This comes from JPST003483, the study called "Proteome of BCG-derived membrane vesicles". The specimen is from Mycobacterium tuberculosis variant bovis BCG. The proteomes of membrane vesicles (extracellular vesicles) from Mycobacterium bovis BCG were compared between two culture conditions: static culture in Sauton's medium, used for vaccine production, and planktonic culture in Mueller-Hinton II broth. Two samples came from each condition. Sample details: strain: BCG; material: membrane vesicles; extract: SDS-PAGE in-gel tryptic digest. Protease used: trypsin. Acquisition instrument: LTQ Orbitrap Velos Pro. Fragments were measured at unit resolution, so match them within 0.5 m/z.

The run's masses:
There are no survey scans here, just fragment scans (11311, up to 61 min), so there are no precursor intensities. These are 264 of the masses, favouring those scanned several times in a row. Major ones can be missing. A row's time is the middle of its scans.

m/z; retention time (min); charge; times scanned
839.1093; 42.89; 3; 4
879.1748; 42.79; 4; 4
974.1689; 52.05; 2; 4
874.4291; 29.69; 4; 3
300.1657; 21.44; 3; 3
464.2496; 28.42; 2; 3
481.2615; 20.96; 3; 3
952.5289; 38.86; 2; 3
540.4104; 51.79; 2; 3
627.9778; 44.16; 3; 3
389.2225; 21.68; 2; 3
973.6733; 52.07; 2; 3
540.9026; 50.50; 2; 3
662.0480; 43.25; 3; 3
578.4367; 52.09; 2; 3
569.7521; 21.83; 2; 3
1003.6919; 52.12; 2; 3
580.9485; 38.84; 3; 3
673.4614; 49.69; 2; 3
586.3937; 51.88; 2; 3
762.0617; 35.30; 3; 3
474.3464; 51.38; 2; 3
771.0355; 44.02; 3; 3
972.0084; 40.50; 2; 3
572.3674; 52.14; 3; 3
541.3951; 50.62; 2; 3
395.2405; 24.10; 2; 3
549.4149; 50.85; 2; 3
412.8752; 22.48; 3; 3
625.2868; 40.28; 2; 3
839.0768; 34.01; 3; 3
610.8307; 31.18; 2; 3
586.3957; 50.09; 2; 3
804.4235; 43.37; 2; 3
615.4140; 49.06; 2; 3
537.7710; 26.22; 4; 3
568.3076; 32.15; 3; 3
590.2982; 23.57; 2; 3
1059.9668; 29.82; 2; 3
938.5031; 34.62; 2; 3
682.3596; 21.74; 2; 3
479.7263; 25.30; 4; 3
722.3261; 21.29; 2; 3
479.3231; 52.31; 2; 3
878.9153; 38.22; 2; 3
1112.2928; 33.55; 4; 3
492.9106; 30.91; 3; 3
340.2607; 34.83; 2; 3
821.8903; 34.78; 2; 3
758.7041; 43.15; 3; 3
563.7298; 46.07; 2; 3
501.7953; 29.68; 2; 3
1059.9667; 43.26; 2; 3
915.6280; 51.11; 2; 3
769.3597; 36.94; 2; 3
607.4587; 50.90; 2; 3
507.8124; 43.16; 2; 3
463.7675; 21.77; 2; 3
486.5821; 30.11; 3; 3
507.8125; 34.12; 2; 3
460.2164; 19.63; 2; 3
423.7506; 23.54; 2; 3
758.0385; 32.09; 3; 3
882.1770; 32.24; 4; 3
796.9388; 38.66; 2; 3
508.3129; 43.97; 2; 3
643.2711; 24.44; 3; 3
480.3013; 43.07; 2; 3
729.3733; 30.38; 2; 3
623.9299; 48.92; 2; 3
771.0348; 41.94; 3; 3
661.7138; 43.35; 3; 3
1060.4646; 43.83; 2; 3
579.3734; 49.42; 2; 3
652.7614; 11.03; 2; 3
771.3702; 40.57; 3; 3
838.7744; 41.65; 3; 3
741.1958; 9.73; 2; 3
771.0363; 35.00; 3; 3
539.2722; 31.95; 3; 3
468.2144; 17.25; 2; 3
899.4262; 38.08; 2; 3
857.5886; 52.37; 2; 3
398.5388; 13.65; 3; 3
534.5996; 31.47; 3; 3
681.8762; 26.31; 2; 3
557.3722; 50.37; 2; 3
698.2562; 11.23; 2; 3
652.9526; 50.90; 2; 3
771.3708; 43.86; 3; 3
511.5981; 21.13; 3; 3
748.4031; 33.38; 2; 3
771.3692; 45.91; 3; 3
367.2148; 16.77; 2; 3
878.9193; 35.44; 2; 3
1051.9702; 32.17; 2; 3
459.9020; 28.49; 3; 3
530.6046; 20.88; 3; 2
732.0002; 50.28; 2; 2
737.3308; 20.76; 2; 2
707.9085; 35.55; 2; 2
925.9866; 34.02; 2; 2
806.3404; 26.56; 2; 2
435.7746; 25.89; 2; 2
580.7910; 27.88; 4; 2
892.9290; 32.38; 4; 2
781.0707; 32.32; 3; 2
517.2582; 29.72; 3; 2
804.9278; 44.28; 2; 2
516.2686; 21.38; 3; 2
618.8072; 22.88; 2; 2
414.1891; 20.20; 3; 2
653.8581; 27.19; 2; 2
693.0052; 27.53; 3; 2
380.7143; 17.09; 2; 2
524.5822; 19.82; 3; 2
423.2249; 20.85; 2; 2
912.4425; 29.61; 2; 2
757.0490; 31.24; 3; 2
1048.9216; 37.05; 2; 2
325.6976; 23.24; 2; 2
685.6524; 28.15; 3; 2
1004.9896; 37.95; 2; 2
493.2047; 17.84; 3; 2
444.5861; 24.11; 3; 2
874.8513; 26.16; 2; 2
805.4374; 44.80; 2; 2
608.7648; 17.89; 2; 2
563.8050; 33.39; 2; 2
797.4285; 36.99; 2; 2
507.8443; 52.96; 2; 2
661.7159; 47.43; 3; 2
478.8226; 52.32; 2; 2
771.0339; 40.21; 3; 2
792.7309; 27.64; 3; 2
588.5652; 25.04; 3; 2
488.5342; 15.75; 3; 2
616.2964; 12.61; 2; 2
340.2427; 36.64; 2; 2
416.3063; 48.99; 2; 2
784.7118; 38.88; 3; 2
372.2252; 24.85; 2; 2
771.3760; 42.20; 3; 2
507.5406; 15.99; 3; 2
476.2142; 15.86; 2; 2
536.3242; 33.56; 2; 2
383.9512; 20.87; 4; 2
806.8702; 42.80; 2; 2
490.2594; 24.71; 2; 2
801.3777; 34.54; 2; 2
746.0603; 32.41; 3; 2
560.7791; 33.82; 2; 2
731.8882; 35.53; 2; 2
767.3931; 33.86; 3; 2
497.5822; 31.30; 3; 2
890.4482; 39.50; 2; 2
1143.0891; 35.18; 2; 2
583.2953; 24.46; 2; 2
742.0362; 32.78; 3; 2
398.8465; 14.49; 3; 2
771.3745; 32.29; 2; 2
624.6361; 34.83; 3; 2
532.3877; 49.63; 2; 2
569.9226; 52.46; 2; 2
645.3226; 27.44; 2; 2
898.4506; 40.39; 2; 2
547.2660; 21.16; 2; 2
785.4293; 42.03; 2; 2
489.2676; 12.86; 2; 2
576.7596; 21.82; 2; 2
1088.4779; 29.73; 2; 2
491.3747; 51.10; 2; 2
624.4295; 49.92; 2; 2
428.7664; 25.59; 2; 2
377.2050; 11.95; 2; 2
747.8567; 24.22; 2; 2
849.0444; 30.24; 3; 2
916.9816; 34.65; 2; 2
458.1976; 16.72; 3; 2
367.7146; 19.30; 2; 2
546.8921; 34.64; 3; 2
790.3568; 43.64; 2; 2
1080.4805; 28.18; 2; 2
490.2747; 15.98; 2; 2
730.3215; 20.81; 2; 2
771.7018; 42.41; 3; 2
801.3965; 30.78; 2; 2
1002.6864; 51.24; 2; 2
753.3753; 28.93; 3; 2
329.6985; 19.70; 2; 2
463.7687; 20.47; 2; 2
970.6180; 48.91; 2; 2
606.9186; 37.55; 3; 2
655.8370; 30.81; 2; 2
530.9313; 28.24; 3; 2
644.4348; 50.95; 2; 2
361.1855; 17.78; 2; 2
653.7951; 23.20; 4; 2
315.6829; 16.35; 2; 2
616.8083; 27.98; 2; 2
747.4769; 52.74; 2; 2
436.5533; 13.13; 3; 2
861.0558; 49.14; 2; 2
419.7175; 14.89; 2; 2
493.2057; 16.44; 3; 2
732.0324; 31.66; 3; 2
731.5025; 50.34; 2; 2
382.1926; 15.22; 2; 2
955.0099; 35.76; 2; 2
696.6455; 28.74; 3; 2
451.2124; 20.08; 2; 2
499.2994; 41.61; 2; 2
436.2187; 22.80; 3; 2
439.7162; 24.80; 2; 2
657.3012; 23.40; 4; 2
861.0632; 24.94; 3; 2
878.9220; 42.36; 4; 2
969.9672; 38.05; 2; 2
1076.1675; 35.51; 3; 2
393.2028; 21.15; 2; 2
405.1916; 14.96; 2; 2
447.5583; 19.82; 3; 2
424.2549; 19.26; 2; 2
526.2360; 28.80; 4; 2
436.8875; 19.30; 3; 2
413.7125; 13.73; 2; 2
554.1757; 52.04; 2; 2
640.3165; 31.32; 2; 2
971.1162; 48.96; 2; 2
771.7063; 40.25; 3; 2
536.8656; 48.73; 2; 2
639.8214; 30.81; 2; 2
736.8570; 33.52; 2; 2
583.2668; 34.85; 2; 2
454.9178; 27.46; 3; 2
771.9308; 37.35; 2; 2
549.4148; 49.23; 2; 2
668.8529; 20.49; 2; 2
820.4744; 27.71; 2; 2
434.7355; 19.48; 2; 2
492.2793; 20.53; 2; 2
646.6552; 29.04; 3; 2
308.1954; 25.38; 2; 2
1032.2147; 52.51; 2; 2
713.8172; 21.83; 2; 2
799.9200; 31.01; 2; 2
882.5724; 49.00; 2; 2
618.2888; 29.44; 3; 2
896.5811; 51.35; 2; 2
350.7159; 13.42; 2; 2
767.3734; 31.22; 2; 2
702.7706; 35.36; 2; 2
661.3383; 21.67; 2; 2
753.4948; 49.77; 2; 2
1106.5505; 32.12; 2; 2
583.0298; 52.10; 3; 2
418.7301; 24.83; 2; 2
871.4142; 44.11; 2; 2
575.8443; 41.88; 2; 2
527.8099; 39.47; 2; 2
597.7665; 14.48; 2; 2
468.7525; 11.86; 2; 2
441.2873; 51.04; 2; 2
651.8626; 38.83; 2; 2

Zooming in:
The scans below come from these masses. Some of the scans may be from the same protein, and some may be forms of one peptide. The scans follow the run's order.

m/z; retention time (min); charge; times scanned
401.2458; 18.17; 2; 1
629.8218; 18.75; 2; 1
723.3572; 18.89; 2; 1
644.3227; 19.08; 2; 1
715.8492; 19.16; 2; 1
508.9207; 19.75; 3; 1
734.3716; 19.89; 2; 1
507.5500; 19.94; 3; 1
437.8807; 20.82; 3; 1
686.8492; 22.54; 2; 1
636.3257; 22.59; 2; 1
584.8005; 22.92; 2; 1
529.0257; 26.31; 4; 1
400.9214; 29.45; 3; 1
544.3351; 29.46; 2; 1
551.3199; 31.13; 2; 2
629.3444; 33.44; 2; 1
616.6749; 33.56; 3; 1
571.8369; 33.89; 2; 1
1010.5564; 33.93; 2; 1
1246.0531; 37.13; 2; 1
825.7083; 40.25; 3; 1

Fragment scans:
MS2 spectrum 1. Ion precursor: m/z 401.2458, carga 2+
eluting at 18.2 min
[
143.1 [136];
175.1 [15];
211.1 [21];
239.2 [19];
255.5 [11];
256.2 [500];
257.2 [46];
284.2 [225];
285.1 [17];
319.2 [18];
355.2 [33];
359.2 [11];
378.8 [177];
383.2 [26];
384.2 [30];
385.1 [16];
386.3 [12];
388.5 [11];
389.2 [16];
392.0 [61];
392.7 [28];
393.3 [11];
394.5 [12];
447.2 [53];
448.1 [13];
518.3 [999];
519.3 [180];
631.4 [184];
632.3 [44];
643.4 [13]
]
Interpreted peaks: 447.2: y4; 518.3: y5 +A; 631.4: y6 +L; 284.2: b2 +(+57.02)-IL; 355.2: b3 +A; 143.1: a1; 256.2: a2; 448.1: y4 13C; 519.3: y5 13C; 632.3: y6 13C
Peptide candidates:
  (+57.02)-ILAQTAK 80%

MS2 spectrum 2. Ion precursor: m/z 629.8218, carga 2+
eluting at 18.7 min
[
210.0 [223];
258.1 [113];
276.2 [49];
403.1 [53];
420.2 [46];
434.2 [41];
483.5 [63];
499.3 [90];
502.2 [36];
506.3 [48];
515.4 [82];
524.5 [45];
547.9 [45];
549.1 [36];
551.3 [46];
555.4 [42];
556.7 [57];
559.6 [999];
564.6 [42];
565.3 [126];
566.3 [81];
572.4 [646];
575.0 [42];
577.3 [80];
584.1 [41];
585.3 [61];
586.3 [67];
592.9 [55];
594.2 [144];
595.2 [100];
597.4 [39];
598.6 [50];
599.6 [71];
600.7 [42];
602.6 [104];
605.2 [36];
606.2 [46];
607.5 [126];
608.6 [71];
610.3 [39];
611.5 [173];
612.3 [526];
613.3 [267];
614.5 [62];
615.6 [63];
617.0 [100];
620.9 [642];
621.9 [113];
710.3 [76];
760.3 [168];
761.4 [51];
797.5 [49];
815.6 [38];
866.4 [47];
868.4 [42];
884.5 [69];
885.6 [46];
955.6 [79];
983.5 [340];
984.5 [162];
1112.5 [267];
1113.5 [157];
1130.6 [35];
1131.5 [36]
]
Interpreted peaks: 276.2: y2 +EK; 760.3: y7; 515.4: y9^2+ +LR; 572.4: y10^2+ +N; 499.3: b4; 710.3: b6 +PN; 797.5: b7 +S; 884.5: b8 +S; 983.5: b9 +V; 1112.5: b10 +E; 258.1: y2-18; 866.4: b8-18; 620.9: prec-18^2+; 761.4: y7 13C; 885.6: b8 13C; 984.5: b9 13C; 1113.5: b10 13C
Peptide candidates:
  DNLRPNSSVEK 99%

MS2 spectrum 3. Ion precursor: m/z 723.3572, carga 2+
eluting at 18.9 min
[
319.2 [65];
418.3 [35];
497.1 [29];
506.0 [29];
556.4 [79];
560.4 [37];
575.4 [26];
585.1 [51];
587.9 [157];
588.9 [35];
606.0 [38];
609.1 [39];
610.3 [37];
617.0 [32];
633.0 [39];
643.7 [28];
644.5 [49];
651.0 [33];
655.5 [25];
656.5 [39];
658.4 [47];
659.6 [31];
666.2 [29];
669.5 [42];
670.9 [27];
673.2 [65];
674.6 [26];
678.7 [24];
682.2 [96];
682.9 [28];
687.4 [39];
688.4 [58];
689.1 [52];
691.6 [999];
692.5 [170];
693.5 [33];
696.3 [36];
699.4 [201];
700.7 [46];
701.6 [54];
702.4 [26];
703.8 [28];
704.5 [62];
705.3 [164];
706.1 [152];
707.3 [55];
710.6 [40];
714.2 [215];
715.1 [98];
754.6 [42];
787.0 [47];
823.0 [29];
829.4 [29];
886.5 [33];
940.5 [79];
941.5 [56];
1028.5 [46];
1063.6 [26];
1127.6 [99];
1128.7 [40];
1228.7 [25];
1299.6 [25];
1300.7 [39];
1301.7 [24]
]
Interpreted peaks: 319.2: y3 +TAK; 418.3: y4 +V; 560.4: y6 +AA; 754.6: y7 +H(+57.02); 940.5: y9 +GE; 587.9: y11^2+ +SM(+15.99); 886.5: b8; 1028.5: b10 +AA; 1127.6: b11 +V; 1228.7: b12 +T; 1299.6: b13 +A; 714.2: prec-18^2+; 941.5: y9 13C; 1128.7: b11 13C
Peptide candidates:
  TGLSM(+15.99)GEH(+57.02)AAVTAK 70%

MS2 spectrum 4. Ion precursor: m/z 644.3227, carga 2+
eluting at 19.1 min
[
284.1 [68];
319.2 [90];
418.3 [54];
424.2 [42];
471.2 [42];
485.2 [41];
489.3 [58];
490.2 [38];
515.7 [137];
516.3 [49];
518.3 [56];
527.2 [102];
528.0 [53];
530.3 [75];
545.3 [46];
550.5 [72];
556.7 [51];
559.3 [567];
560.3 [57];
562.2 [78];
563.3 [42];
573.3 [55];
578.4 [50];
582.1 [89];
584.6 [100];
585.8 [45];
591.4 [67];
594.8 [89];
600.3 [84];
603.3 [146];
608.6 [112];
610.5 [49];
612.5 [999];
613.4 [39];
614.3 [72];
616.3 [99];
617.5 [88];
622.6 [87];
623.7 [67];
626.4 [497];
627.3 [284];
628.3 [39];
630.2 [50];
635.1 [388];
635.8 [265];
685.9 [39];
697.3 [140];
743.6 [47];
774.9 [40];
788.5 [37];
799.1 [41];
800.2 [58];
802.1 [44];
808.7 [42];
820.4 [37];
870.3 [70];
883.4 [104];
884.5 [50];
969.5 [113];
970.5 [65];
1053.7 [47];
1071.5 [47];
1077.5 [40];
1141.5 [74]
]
Interpreted peaks: 319.2: y3 +TAK; 418.3: y4 +V; 489.3: y5 +A; 697.3: y7 +HA; 883.4: y9 +GE; 515.7: y10^2+ +M(+15.99); 559.3: y11^2+ +S; 616.3: y12^2+ +L; 870.3: b9; 969.5: b10 +V; 1141.5: b12 +TA; 471.2: y5-18; 573.3: b6-18; 635.1: prec-18^2+; 884.5: y9 13C; 970.5: b10 13C
Peptide candidates:
  GLSM(+15.99)GEHAAVTAK 99%

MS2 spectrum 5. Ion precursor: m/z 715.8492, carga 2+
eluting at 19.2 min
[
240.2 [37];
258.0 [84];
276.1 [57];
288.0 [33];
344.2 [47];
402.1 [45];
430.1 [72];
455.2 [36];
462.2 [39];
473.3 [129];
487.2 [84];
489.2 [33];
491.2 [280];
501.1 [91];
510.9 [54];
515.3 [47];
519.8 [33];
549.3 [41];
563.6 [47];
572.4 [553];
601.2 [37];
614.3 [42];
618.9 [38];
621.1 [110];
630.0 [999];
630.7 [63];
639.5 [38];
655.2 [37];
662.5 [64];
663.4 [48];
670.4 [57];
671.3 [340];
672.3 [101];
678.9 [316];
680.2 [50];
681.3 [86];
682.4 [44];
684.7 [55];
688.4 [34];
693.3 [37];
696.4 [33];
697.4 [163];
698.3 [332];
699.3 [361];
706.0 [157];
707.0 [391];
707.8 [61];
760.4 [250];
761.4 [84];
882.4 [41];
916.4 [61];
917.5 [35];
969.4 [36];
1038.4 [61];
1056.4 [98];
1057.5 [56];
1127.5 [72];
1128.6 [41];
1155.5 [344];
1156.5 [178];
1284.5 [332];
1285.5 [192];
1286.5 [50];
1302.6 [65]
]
Relative to scan 2, this peptide measures about 172.05 Da heavier. The peaks in common include scan 2's y2, y7 and y10^2+. Moved by the same mass: that scan's b4 to 671.3 (b5 here), b6 to 882.4 (b7 here), b7 to 969.4 (b8 here), b8 to 1056.4 (b9 here), b9 to 1155.5 (b10 here).
Interpreted peaks: 276.1: y2 +EK; 462.2: y4 +SV; 549.3: y5 +S; 760.4: y7 +PN; 916.4: y8 +R; 572.4: y10^2+ +NL; 630.0: y11^2+ +D; 288.0: b2 +(+57.02)-DD; 402.1: b3 +N; 671.3: b5 +LR; 882.4: b7 +PN; 969.4: b8 +S; 1056.4: b9 +S; 1155.5: b10 +V; 1284.5: b11 +E; 258.0: y2-18; 621.1: y11-18^2+; 1038.4: b9-18; 487.2: a4; 1127.5: a10; 707.0: prec-18^2+; 672.3: b5 13C; 761.4: y7 13C; 917.5: y8 13C; 1057.5: b9 13C; 1156.5: b10 13C; 1285.5: b11 13C
Peptide candidates:
  (+57.02)-DDNLRPNSSVEK 80%
  D(+57.02)DNLRPNSSVEK 10%

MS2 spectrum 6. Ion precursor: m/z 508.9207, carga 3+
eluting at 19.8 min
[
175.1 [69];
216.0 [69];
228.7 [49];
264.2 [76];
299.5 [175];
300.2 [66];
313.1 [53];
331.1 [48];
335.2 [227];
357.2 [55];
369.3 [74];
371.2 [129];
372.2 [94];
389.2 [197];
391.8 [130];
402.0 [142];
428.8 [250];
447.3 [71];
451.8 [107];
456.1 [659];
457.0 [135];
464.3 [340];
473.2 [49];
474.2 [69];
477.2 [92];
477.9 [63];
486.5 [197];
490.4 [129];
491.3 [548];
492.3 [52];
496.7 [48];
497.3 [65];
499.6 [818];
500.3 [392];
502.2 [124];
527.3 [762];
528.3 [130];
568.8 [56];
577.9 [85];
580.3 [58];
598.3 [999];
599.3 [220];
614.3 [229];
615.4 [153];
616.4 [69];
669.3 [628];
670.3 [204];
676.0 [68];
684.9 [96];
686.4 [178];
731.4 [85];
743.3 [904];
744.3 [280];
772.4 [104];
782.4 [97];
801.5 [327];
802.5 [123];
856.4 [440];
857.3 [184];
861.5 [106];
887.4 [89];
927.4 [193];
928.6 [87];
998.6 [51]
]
Interpreted peaks: 175.1: y1 +R; 369.3: y2 +H(+57.02); 228.7: y3^2+ +S; 527.3: y4 +A; 264.2: y4^2+; 598.3: y5 +A; 669.3: y6 +A; 335.2: y6^2+; 782.4: y7 +L; 391.8: y7^2+; 577.9: y10^2+ +QDE; 684.9: y12^2+ +VD; 371.2: b3 +RVD; 614.3: b5 +QD; 743.3: b6 +E; 856.4: b7 +L; 428.8: b7^2+; 927.4: b8 +A; 464.3: b8^2+; 998.6: b9 +A; 499.6: b9^2+; 580.3: y5-18; 447.3: y8-18^2+; 568.8: y10-18^2+; 456.1: y3 or y8^2+; 528.3: y4 13C; 599.3: y5 13C; 670.3: y6 13C; 744.3: b6 13C; 857.3: b7 13C; 928.6: b8 13C
Peptide candidates:
  RVDQDELAAASH(+57.02)R 90%

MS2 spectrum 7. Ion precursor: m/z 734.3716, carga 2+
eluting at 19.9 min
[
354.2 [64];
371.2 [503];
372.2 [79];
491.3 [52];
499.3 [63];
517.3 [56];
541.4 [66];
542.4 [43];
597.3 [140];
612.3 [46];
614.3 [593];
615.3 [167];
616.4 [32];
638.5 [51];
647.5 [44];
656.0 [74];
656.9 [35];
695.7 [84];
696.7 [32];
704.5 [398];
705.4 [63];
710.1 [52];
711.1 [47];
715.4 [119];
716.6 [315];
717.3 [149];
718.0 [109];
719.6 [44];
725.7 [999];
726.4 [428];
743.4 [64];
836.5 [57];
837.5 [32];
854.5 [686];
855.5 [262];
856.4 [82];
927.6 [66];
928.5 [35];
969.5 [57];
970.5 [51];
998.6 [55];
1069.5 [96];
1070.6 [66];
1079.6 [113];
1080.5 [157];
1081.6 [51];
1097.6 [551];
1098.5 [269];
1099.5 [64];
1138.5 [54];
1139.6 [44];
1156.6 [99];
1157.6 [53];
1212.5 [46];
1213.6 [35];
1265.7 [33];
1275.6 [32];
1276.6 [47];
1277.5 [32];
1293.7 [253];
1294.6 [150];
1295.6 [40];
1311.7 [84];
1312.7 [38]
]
Compared with scan 6, this peptide measures about 57.01 Da lighter. The peaks in common include that scan's b3, b5, b6, b7, b8 and b9. Moved by the same mass: scan 6's y5 to 541.4, y6 to 612.3.
Interpreted peaks: 541.4: y5; 612.3: y6 +A; 854.5: y8 +EL; 969.5: y9 +D; 1097.6: y10 +Q; 1212.5: y11 +D; 1311.7: y12 +V; 371.2: b3 +RVD; 499.3: b4 +Q; 614.3: b5 +D; 743.4: b6 +E; 856.4: b7 +L; 927.6: b8 +A; 998.6: b9 +A; 1069.5: b10 +A; 1156.6: b11 +S; 1293.7: b12 +H; 836.5: y8-18; 1079.6: y10-18; 1080.5: y10-17; 354.2: b3-17; 597.3: b5-17; 1138.5: b11-18; 1275.6: b12-18; 1276.6: b12-17; 715.4: a6; 1265.7: a12; 725.7: prec-18^2+; 372.2: b3 13C; 615.3: b5 13C; 855.5: y8 13C; 928.5: b8 13C; 1070.6: b10 13C; 1081.6: y10-17 13C; 1098.5: y10 13C; 1157.6: b11 13C; 1213.6: y11 13C; 1277.5: b12-17 13C; 1312.7: y12 13C
Peptide candidates:
  RVDQDELAAASHR 99%

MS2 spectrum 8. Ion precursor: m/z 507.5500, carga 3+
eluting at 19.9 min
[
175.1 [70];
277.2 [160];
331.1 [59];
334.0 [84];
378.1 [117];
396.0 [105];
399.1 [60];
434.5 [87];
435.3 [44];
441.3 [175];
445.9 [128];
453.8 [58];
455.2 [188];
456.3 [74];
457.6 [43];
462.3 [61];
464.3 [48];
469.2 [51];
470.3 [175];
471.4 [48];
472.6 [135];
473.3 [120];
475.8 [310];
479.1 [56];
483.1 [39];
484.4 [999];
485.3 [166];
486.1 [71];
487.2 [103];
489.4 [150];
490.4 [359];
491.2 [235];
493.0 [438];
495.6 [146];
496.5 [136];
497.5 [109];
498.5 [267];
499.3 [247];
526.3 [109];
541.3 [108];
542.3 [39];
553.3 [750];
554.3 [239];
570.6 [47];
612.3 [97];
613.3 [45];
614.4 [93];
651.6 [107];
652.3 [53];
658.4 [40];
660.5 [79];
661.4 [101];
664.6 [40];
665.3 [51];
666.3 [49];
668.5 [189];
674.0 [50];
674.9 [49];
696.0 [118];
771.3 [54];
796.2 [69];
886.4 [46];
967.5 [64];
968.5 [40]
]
Against scan 7, this peptide measures about 52.90 Da heavier. Shared peaks include scan 7's b5, y5 and y6. Shifted by that mass: that scan's b6 to 796.2.
Interpreted peaks: 175.1: y1 +R; 399.1: y3 +SH; 470.3: y4 +A; 541.3: y5 +A; 612.3: y6 +A; 614.4: b5; 796.2: b6 +E(+52.91); 455.2: b7^2+ +L; 490.4: b8^2+ +A; 526.3: b9^2+ +A; 471.4: y4 13C; 542.3: y5 13C; 613.3: y6 13C
Peptide candidates:
  RVDQDELAAASHR with an iron(III) ion in place of three protons (+52.911 Da); the site is not settled 90%

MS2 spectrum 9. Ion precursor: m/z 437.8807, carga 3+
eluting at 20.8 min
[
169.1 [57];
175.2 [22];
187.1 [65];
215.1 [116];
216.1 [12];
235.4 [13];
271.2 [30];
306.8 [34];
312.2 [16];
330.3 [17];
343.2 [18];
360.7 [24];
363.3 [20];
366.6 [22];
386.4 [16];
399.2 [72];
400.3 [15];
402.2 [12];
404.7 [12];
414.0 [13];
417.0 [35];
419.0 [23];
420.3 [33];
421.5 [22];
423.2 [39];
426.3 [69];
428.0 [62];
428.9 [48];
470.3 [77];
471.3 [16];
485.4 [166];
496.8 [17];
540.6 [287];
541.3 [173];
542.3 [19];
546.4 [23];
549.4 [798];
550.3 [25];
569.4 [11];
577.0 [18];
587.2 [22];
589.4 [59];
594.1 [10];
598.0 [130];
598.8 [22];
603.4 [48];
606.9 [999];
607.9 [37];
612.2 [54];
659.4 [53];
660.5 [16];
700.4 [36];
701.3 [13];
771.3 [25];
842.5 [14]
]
Against scan 7, the neutral mass is about 156.11 Da lighter. Shared peaks include that scan's y5. Moved by the same mass: that scan's b3 to 215.1 (b2 here), b6 to 587.2 (b5 here), b7 to 700.4 (b6 here), b8 to 771.3 (b7 here).
Interpreted peaks: 175.2: y1 +R; 399.2: y3 +SH; 470.3: y4 +A; 541.3: y5 +A; 271.2: y5^2+; 306.8: y6^2+ +A; 485.4: y9^2+ +DEL; 549.4: y10^2+ +Q; 606.9: y11^2+ +D; 215.1: b2 +VD; 587.2: b5 +QDE; 700.4: b6 +L; 771.3: b7 +A; 598.0: y11-18^2+; 187.1: a2; 540.6: y10-18^2+ or y10-17^2+; 400.3: y3 13C; 471.3: y4 13C; 542.3: y5 13C; 701.3: b6 13C
Peptide candidates:
  VDQDELAAASHR 99%

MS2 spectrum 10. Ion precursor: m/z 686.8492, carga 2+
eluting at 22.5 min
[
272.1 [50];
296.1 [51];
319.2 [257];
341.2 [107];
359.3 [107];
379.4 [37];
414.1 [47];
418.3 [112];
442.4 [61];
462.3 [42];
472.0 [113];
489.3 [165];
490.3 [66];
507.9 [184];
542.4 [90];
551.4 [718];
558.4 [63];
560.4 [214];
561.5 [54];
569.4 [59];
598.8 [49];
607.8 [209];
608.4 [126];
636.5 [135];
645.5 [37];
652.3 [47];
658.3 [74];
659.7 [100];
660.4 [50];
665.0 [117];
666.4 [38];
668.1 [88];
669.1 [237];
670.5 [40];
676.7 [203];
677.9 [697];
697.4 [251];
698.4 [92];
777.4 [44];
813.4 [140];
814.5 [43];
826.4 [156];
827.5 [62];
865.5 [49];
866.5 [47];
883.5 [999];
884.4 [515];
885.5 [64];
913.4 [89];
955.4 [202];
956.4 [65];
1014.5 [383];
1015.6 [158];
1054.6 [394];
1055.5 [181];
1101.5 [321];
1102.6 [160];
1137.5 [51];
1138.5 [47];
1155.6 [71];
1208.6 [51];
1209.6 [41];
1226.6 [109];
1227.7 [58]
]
Compared with scan 4, the neutral mass is about 85.05 Da heavier. Recurring here: that scan's y3, y4, y5, y7 and y9. Moved by the same mass: scan 4's b9 to 955.4 (b10 here), b10 to 1054.6 (b11 here), b12 to 1226.6 (b13 here).
Interpreted peaks: 319.2: y3 +TAK; 418.3: y4 +V; 489.3: y5 +A; 560.4: y6 +A; 697.4: y7 +H; 826.4: y8 +E; 883.5: y9 +G; 442.4: y9^2+; 1014.5: y10 +M; 507.9: y10^2+; 1101.5: y11 +S; 551.4: y11^2+; 607.8: y12^2+ +L; 636.5: y13^2+ +G; 272.1: b3 +TGL; 359.3: b4 +S; 813.4: b8; 955.4: b10 +AA; 1054.6: b11 +V; 1155.6: b12 +T; 1226.6: b13 +A; 865.5: y9-18; 341.2: b4-18; 658.3: b7-18; 1137.5: b12-18; 1208.6: b13-18; 462.3: a5; 542.4: y6-18 or y11-18^2+; 677.9: prec-18^2+; 561.5: y6 13C; 698.4: y7 13C; 814.5: b8 13C; 827.5: y8 13C; 956.4: b10 13C; 1015.6: y10 13C; 1055.5: b11 13C; 1102.6: y11 13C; 1138.5: b12-18 13C; 1227.7: b13 13C
Peptide candidates:
  TGLSMGEHAAVTAK 99%

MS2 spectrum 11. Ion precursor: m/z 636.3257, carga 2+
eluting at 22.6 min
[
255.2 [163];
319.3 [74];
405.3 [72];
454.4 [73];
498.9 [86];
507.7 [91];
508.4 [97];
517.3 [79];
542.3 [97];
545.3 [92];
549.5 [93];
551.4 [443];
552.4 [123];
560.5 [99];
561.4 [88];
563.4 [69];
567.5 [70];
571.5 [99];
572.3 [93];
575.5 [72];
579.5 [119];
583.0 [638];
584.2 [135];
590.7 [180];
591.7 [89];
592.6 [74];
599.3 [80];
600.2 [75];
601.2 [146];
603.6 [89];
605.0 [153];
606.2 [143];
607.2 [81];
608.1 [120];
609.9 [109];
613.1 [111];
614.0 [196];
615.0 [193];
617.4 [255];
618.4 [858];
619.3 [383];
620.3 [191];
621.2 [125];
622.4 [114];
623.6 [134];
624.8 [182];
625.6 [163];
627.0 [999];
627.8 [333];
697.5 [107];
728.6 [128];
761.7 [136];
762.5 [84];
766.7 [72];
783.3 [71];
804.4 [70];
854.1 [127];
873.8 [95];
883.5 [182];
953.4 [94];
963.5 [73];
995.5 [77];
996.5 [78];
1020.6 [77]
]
Relative to scan 4, the neutral mass is about 15.99 Da lighter. Recurring here: scan 4's y3, y7 and y9. Moved by the same mass, divided by the ion's charge: scan 4's b10 to 953.4, y11^2+ to 551.4, y12^2+ to 608.1.
Interpreted peaks: 319.3: y3 +TAK; 560.5: y6 +AAV; 697.5: y7 +H; 883.5: y9 +GE; 551.4: y11^2+ +SM; 608.1: y12^2+ +L; 783.3: b8; 953.4: b10 +AV; 563.4: b12^2+ +TA; 996.5: y10-18; 542.3: y6-18 or y11-18^2+; 627.0: prec-18^2+
Peptide candidates:
  GLSMGEHAAVTAK 99%

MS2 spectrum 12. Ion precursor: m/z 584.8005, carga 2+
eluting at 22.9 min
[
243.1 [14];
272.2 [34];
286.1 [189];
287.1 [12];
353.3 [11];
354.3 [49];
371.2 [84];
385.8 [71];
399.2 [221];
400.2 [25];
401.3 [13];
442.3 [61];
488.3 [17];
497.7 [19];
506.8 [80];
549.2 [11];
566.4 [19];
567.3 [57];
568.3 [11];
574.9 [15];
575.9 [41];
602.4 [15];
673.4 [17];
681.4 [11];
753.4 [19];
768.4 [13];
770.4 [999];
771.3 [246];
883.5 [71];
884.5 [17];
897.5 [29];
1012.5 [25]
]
Interpreted peaks: 272.2: y2 +PR; 770.4: y7; 385.8: y7^2+; 883.5: y8 +I; 442.3: y8^2+; 1012.5: y9 +E; 506.8: y9^2+; 286.1: b3 +GVE; 399.2: b4 +I; 567.3: b6 +PA; 681.4: b7 +N; 768.4: b8 +S; 897.5: b9 +E; 371.2: a4; 575.9: prec-18^2+; 400.2: b4 13C; 568.3: b6 13C; 771.3: y7 13C; 884.5: y8 13C
Peptide candidates:
  GVEIPANSEPR 99%

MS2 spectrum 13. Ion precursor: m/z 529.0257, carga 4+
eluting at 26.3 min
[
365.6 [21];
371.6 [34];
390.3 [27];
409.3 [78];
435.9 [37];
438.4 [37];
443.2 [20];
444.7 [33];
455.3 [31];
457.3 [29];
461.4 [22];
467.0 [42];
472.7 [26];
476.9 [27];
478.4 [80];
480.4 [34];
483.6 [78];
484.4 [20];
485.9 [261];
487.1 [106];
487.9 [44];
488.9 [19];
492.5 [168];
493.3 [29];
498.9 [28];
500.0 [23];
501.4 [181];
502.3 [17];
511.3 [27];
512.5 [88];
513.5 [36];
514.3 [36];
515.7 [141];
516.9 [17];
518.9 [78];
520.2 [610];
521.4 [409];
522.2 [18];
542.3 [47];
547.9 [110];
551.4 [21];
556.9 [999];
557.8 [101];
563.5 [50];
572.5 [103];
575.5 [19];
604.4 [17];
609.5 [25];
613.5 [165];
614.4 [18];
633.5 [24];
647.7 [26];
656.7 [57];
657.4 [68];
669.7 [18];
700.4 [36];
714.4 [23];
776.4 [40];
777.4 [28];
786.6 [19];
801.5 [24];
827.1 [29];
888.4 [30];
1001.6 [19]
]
Interpreted peaks: 390.3: y4; 776.4: y8; 485.9: y10^2+ +GH; 556.9: y12^2+ +AA; 613.5: y13^2+ +L; 700.4: y15^2+ +SS; 542.3: b5; 657.4: b6 +N(+0.98); 714.4: b7 +G; 801.5: b8 +S; 888.4: b9 +S; 1001.6: b10 +L; 501.4: b10^2+; 572.5: b12^2+ +AA; 512.5: y11-18^2+; 547.9: y12-18^2+; 492.5: b10-18^2+
Peptide candidates:
  SKLNVN(+0.98)GSSLAAGHPFAATGGR 98%

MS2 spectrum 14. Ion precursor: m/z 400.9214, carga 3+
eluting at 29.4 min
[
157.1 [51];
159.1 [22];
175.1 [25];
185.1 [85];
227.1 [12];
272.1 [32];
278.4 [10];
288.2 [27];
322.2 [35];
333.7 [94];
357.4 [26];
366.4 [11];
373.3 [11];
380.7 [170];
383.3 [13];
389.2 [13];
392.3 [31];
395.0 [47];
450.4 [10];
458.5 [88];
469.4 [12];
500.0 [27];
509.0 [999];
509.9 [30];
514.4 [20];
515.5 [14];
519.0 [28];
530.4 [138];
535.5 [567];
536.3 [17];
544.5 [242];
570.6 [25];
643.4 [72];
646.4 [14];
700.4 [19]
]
Interpreted peaks: 646.4: y6; 458.5: y8^2+ +LR; 509.0: y9^2+ +T; 544.5: y10^2+ +A; 185.1: b2 +LA; 500.0: y9-18^2+; 333.7: y9-18^3+; 535.5: y10-18^2+; 157.1: a2; 395.0: prec-18^3+
Peptide candidates:
  LATLRPVFGVK 75%

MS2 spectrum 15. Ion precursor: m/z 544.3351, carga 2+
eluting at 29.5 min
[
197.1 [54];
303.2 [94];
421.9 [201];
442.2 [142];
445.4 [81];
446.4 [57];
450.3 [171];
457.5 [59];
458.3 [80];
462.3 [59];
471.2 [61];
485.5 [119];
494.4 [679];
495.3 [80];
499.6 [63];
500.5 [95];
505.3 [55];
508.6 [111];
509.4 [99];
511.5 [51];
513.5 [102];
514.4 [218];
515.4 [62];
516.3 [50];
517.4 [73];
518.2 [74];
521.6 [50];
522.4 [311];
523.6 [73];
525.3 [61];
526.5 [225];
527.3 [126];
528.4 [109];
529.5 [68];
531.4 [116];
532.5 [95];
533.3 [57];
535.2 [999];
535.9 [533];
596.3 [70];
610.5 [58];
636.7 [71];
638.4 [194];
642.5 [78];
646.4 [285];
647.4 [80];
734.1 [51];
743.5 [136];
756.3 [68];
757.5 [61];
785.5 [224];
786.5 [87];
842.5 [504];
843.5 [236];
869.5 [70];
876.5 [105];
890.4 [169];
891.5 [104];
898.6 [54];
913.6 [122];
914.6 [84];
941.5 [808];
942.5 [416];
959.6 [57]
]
Interpreted peaks: 303.2: y3 +GVK; 450.3: y4 +F; 646.4: y6 +PV; 458.3: y8^2+ +LR; 442.2: b4; 638.4: b6 +PV; 785.5: b7 +F; 842.5: b8 +G; 421.9: b8^2+; 941.5: b9 +V; 898.6: y8-17; 610.5: a6; 535.2: prec-18^2+; 647.4: y6 13C; 786.5: b7 13C; 843.5: b8 13C; 942.5: b9 13C
Peptide candidates:
  ATLRPVFGVK 99%

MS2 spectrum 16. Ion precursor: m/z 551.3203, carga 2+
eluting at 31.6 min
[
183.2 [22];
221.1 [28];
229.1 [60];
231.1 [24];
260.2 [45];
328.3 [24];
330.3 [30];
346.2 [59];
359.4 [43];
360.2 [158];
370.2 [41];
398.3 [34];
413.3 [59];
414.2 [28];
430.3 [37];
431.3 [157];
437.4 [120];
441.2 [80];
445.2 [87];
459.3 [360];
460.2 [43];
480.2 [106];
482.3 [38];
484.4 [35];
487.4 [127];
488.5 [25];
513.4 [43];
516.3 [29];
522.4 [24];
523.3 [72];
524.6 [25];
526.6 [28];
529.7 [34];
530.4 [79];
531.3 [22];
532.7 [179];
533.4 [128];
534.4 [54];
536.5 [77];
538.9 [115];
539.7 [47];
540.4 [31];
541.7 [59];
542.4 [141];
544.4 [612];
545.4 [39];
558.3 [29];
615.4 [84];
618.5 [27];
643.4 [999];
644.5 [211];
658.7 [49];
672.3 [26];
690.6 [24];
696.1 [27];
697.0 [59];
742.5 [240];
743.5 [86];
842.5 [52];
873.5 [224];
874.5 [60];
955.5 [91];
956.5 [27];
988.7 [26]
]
Interpreted peaks: 260.2: y2 +LK; 359.4: y3 +V; 430.3: y4 +A; 487.4: y5 +G; 544.4: y6 +G; 643.4: y7 +V; 742.5: y8 +V; 873.5: y9 +M; 437.4: y9^2+; 988.7: y10 +D; 229.1: b2 +LD; 360.2: b3 +M; 459.3: b4 +V; 558.3: b5 +V; 615.4: b6 +G; 842.5: b9 +GAV; 955.5: b10 +L; 413.3: y4-17; 441.2: b4-18; 431.3: a4; 542.4: prec-18^2+; 460.2: b4 13C; 488.5: y5 13C; 545.4: y6 13C; 644.5: y7 13C; 743.5: y8 13C; 874.5: y9 13C; 956.5: b10 13C
Peptide candidates:
  LDMVVGGAVLK 99%

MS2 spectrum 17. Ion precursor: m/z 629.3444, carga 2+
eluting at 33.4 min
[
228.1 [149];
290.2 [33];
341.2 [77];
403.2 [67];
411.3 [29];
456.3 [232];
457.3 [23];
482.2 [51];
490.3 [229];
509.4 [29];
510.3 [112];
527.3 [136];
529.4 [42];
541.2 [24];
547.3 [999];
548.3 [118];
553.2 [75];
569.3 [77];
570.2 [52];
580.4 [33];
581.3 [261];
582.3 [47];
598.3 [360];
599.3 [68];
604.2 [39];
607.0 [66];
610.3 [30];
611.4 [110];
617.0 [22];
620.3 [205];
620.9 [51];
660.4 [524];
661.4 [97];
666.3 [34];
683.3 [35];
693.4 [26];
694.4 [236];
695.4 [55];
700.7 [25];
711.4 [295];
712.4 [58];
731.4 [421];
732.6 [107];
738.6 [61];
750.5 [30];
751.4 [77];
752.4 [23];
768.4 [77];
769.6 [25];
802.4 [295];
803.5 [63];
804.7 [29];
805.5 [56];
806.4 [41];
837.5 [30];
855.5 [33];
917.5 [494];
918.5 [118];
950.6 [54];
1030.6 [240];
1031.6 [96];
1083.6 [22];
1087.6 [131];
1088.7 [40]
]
Interpreted peaks: 290.2: y2 +DR; 403.2: y3 +I; 490.3: y4 +S; 547.3: y5 +G; 660.4: y6 +L; 731.4: y7 +A; 802.4: y8 +A; 917.5: y9 +D; 1030.6: y10 +L; 1087.6: y11 +G; 228.1: b2 +(+57.02)-LG; 341.2: b3 +L; 456.3: b4 +D; 527.3: b5 +A; 598.3: b6 +A; 711.4: b7 +L; 768.4: b8 +G; 855.5: b9 +S; 1083.6: b11 +ID; 509.4: b5-18; 510.3: b5-17; 580.4: b6-18; 581.3: b6-17; 693.4: b7-18; 694.4: b7-17; 750.5: b8-18; 837.5: b9-18; 950.6: b10-18; 620.3: prec-18^2+; 457.3: b4 13C; 548.3: y5 13C; 582.3: b6-17 13C; 599.3: b6 13C; 661.4: y6 13C; 695.4: b7-17 13C; 712.4: b7 13C; 732.6: y7 13C; 769.6: b8 13C; 803.5: y8 13C; 918.5: y9 13C; 1031.6: y10 13C; 1088.7: y11 13C
Peptide candidates:
  (+57.02)-LGLDAALGSIDR 80%

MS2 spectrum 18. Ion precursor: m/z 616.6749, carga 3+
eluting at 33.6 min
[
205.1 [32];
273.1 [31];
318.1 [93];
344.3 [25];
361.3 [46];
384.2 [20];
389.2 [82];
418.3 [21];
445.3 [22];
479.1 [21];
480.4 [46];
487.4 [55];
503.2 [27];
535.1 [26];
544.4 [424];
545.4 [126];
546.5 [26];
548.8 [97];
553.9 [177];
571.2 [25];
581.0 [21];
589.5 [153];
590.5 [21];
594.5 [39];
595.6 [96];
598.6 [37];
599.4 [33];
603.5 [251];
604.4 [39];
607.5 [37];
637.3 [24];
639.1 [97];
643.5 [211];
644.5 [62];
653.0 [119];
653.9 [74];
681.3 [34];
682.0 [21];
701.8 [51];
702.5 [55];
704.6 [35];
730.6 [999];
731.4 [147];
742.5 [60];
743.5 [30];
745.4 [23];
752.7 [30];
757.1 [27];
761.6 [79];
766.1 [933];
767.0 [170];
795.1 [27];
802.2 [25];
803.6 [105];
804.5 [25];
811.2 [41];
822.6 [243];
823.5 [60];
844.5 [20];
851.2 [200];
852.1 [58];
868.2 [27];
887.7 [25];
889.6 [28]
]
Relative to scan 16, the neutral mass is about 746.38 Da heavier. The peaks in common include scan 16's y5, y6, y7 and y8.
Interpreted peaks: 487.4: y5; 544.4: y6 +G; 643.5: y7 +V; 742.5: y8 +V; 889.6: y9 +M(+15.99); 445.3: y9^2+; 730.6: y14^2+; 766.1: y15^2+ +A; 822.6: y16^2+ +L; 548.8: y16^3+; 851.2: y17^2+ +G; 205.1: b2 +FG; 318.1: b3 +L; 389.2: b4 +A; 844.5: b8; 480.4: b9^2+ +D; 553.9: b10^2+ +M(+15.99); 603.5: b11^2+ +V; 653.0: b12^2+ +V; 745.4: b15^2+ +GGA; 545.4: y6 13C; 644.5: y7 13C; 743.5: y8 13C
Peptide candidates:
  FGLAGERLDM(+15.99)VVGGAVLK 99%

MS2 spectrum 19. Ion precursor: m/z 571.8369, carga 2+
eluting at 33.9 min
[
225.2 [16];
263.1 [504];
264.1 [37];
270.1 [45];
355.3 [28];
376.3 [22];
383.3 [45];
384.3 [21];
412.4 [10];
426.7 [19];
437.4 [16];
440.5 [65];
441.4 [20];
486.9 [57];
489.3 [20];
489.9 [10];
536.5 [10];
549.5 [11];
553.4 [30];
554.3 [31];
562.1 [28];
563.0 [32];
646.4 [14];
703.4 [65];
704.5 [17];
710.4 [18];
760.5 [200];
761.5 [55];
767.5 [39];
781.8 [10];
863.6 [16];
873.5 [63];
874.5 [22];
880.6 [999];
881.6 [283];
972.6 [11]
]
Interpreted peaks: 263.1: y2 +PF; 376.3: y3 +I; 703.4: y6 +GNR; 760.5: y7 +G; 873.5: y8 +L; 486.9: y9^2+ +V; 270.1: b3 +VAV; 383.3: b4 +L; 440.5: b5 +G; 767.5: b8 +GNR; 880.6: b9 +I; 863.6: b9-17; 355.3: a4; 563.0: prec-18^2+; 441.4: b5 13C; 704.5: y6 13C; 761.5: y7 13C; 874.5: y8 13C; 881.6: b9 13C
Peptide candidates:
  VAVLGGNRIPF 99%

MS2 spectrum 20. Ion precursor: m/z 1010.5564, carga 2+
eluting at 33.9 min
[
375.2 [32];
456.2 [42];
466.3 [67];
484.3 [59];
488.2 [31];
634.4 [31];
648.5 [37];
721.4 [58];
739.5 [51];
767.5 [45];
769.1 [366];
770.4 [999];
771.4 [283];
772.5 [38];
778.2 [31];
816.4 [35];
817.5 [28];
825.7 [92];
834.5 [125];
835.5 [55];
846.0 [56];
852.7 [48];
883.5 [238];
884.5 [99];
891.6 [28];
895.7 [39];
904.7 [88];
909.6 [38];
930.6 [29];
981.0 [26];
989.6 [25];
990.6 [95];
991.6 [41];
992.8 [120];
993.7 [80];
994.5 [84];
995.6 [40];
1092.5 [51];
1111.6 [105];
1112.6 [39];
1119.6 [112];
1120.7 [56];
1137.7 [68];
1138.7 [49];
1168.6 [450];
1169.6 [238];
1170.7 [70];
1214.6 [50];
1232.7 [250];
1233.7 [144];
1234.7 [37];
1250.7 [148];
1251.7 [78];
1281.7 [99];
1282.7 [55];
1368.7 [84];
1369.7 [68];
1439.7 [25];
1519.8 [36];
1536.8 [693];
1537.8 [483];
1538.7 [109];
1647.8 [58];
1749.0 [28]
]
Relative to scan 12, this peptide measures about 851.51 Da heavier. Shared peaks include that scan's y7 and y8. Moved by the same mass: that scan's b3 to 1137.7 (b12 here), b4 to 1250.7 (b13 here), b9 to 1749.0 (b18 here).
Interpreted peaks: 488.2: y4; 770.4: y7 +PAN; 883.5: y8 +I; 1111.6: y10 +VE; 1168.6: y11 +G; 1281.7: y12 +L; 1368.7: y13 +S; 1439.7: y14 +A; 1536.8: y15 +P; 769.1: y15^2+; 825.7: y16^2+ +L; 904.7: y18^2+ +GT; 484.3: b5; 739.5: b8 +PAS; 852.7: b9 +L; 909.6: b10 +G; 1137.7: b12 +VE; 1250.7: b13 +I; 1749.0: b18; 994.5: y9-18; 1519.8: y15-17; 466.3: b5-18; 634.4: b7-18; 721.4: b8-18; 834.5: b9-18; 891.6: b10-18; 990.6: b11-18; 1119.6: b12-18; 1232.7: b13-18; 456.2: a5; 771.4: y7 13C; 884.5: y8 13C; 991.6: b11-18 13C; 995.6: y9-18 13C; 1112.6: y10 13C; 1120.7: b12-18 13C; 1138.7: b12 13C; 1169.6: y11 13C; 1233.7: b13-18 13C; 1251.7: b13 13C; 1282.7: y12 13C; 1369.7: y13 13C; 1537.8: y15 13C
Peptide candidates:
  LVGTLPASLGVEIPANSEPR 99%

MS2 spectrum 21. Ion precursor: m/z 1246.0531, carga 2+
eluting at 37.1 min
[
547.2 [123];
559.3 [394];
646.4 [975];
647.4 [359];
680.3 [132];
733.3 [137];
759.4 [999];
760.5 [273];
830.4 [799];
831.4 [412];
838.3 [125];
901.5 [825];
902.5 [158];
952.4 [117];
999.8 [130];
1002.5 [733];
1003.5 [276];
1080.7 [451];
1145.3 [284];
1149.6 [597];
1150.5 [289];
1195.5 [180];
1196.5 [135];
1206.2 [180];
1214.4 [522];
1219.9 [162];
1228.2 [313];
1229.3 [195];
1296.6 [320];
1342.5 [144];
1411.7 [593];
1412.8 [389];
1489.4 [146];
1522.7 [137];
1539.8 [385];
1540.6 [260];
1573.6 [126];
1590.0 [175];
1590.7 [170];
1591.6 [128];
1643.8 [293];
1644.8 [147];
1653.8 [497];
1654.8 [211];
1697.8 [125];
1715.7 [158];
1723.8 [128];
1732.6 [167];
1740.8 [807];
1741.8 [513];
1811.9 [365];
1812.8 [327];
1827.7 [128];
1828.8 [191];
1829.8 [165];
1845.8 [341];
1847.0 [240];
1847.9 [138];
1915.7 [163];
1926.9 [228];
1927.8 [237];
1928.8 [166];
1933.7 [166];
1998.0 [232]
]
Interpreted peaks: 559.3: y5; 646.4: y6 +S; 759.4: y7 +L; 830.4: y8 +A; 901.5: y9 +A; 1002.5: y10 +T; 1149.6: y11 +F; 1296.6: y12 +M(+15.99); 1411.7: y13 +D; 1539.8: y14 +Q; 1653.8: y15 +N; 1740.8: y16 +S; 1811.9: y17 +A; 1926.9: y18 +D; 1998.0: y19 +A; 1145.3: y22^2+ +GAY; 680.3: b7; 838.3: b9 +AS; 952.4: b10 +N; 1195.5: b12 +QD; 1342.5: b13 +M(+15.99); 1489.4: b14 +F; 1732.6: b17 +TAA; 1845.8: b18 +L; 1522.7: y14-17; 1723.8: y16-17; 547.2: b6-18; 733.3: b8-18; 1573.6: b15-17; 1715.7: b17-17; 1827.7: b18-18; 1915.7: b19-17; 647.4: y6 13C; 760.5: y7 13C; 831.4: y8 13C; 902.5: y9 13C; 1003.5: y10 13C; 1150.5: y11 13C; 1196.5: b12 13C; 1412.8: y13 13C; 1540.6: y14 13C; 1654.8: y15 13C; 1741.8: y16 13C; 1812.8: y17 13C; 1927.8: y18 13C
Peptide candidates:
  SDGAYADASNQDM(+15.99)FTAALSGLVDR 99%

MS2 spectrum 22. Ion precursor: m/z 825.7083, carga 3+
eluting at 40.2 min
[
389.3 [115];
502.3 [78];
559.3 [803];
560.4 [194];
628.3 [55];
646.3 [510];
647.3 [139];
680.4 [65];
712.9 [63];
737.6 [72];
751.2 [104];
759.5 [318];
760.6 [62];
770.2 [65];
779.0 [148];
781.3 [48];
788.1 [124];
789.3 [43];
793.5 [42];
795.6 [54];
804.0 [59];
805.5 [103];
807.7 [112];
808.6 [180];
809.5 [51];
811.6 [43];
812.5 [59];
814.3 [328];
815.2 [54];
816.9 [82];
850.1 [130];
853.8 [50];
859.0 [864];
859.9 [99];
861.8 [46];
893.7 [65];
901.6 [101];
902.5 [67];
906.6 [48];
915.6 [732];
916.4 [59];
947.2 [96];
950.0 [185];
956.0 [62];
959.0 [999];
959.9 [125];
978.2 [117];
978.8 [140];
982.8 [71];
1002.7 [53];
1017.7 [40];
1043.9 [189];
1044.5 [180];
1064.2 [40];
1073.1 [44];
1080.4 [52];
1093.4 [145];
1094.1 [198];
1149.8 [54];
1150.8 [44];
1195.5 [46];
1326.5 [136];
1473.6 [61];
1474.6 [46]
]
Against scan 21, the neutral mass is about 15.99 Da lighter. Recurring here: scan 21's b7, b12, y5, y6, y7, y9 and y10. Moved by the same mass: scan 21's b13 to 1326.5, b14 to 1473.6.
Interpreted peaks: 389.3: y3 +VDR; 502.3: y4 +L; 559.3: y5 +G; 646.3: y6 +S; 759.5: y7 +L; 901.6: y9 +AA; 1002.7: y10 +T; 956.0: y18^2+; 1073.1: y20^2+ +YA; 680.4: b7; 751.2: b8 +A; 1080.4: b11 +SNQ; 1195.5: b12 +D; 1326.5: b13 +M; 1473.6: b14 +F; 788.1: b15^2+ +T; 859.0: b17^2+ +AA; 915.6: b18^2+ +L; 959.0: b19^2+ +S; 1043.9: b21^2+ +GL; 1093.4: b22^2+ +V; 628.3: y6-18; 812.5: y8-18; 779.0: b15-18^2+; 814.3: b16-18^2+; 850.1: b17-18^2+; 950.0: b19-18^2+; 560.4: y5 13C; 647.3: y6 13C; 760.6: y7 13C; 902.5: y9 13C; 1474.6: b14 13C
Peptide candidates:
  SDGAYADASNQDMFTAALSGLVDR 99%

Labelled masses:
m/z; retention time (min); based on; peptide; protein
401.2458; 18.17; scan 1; (+57.02)-ILAQTAK (uncertain); fadI, if the peptide is right
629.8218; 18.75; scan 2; DNLRPNSSVEK; fadI
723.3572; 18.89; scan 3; TGLSM(+15.99)GEH(+57.02)AAVTAK (uncertain); fadI, if the peptide is right
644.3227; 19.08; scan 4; GLSM(+15.99)GEHAAVTAK; fadI
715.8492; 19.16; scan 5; (+57.02)-DDNLRPNSSVEK (site uncertain); fadI
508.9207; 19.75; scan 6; RVDQDELAAASH(+57.02)R; fadI
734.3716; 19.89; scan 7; RVDQDELAAASHR; fadI
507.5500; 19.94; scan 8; RVDQDELAAASHR + an iron(III) ion in place of three protons (+52.911 Da) (site open); fadI
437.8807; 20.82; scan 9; VDQDELAAASHR; fadI
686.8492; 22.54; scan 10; TGLSMGEHAAVTAK; fadI
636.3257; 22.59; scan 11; GLSMGEHAAVTAK; fadI
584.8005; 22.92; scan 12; GVEIPANSEPR; fadI
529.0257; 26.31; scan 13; SKLNVN(+0.98)GSSLAAGHPFAATGGR; fadI
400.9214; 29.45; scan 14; LATLRPVFGVK (uncertain); fadI, if the peptide is right
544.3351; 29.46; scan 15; ATLRPVFGVK; fadI
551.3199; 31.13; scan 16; LDMVVGGAVLK; fadI
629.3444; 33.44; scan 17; (+57.02)-LGLDAALGSIDR (uncertain); fadI, if the peptide is right
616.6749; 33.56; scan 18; FGLAGERLDM(+15.99)VVGGAVLK; fadI
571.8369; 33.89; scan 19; VAVLGGNRIPF; fadI
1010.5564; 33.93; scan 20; LVGTLPASLGVEIPANSEPR; fadI
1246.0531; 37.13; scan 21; SDGAYADASNQDM(+15.99)FTAALSGLVDR; fadI
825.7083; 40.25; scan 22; SDGAYADASNQDMFTAALSGLVDR; fadI

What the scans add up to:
- Scans 2, 4, 5, 6, 7, 8, 9, 10, 11, 12, 13, 15, 16, 18, 19, 20, 21 and 22: 14 peptides of 3-ketoacyl-CoA thiolase (fadI, A0A045GLW2). These scans cover residues 15-25, 28-69, 159-192, 198-210, 234-245, 247-256 and 377-398 of its 440 residues. Scans 1, 3, 14 and 17 may belong here too.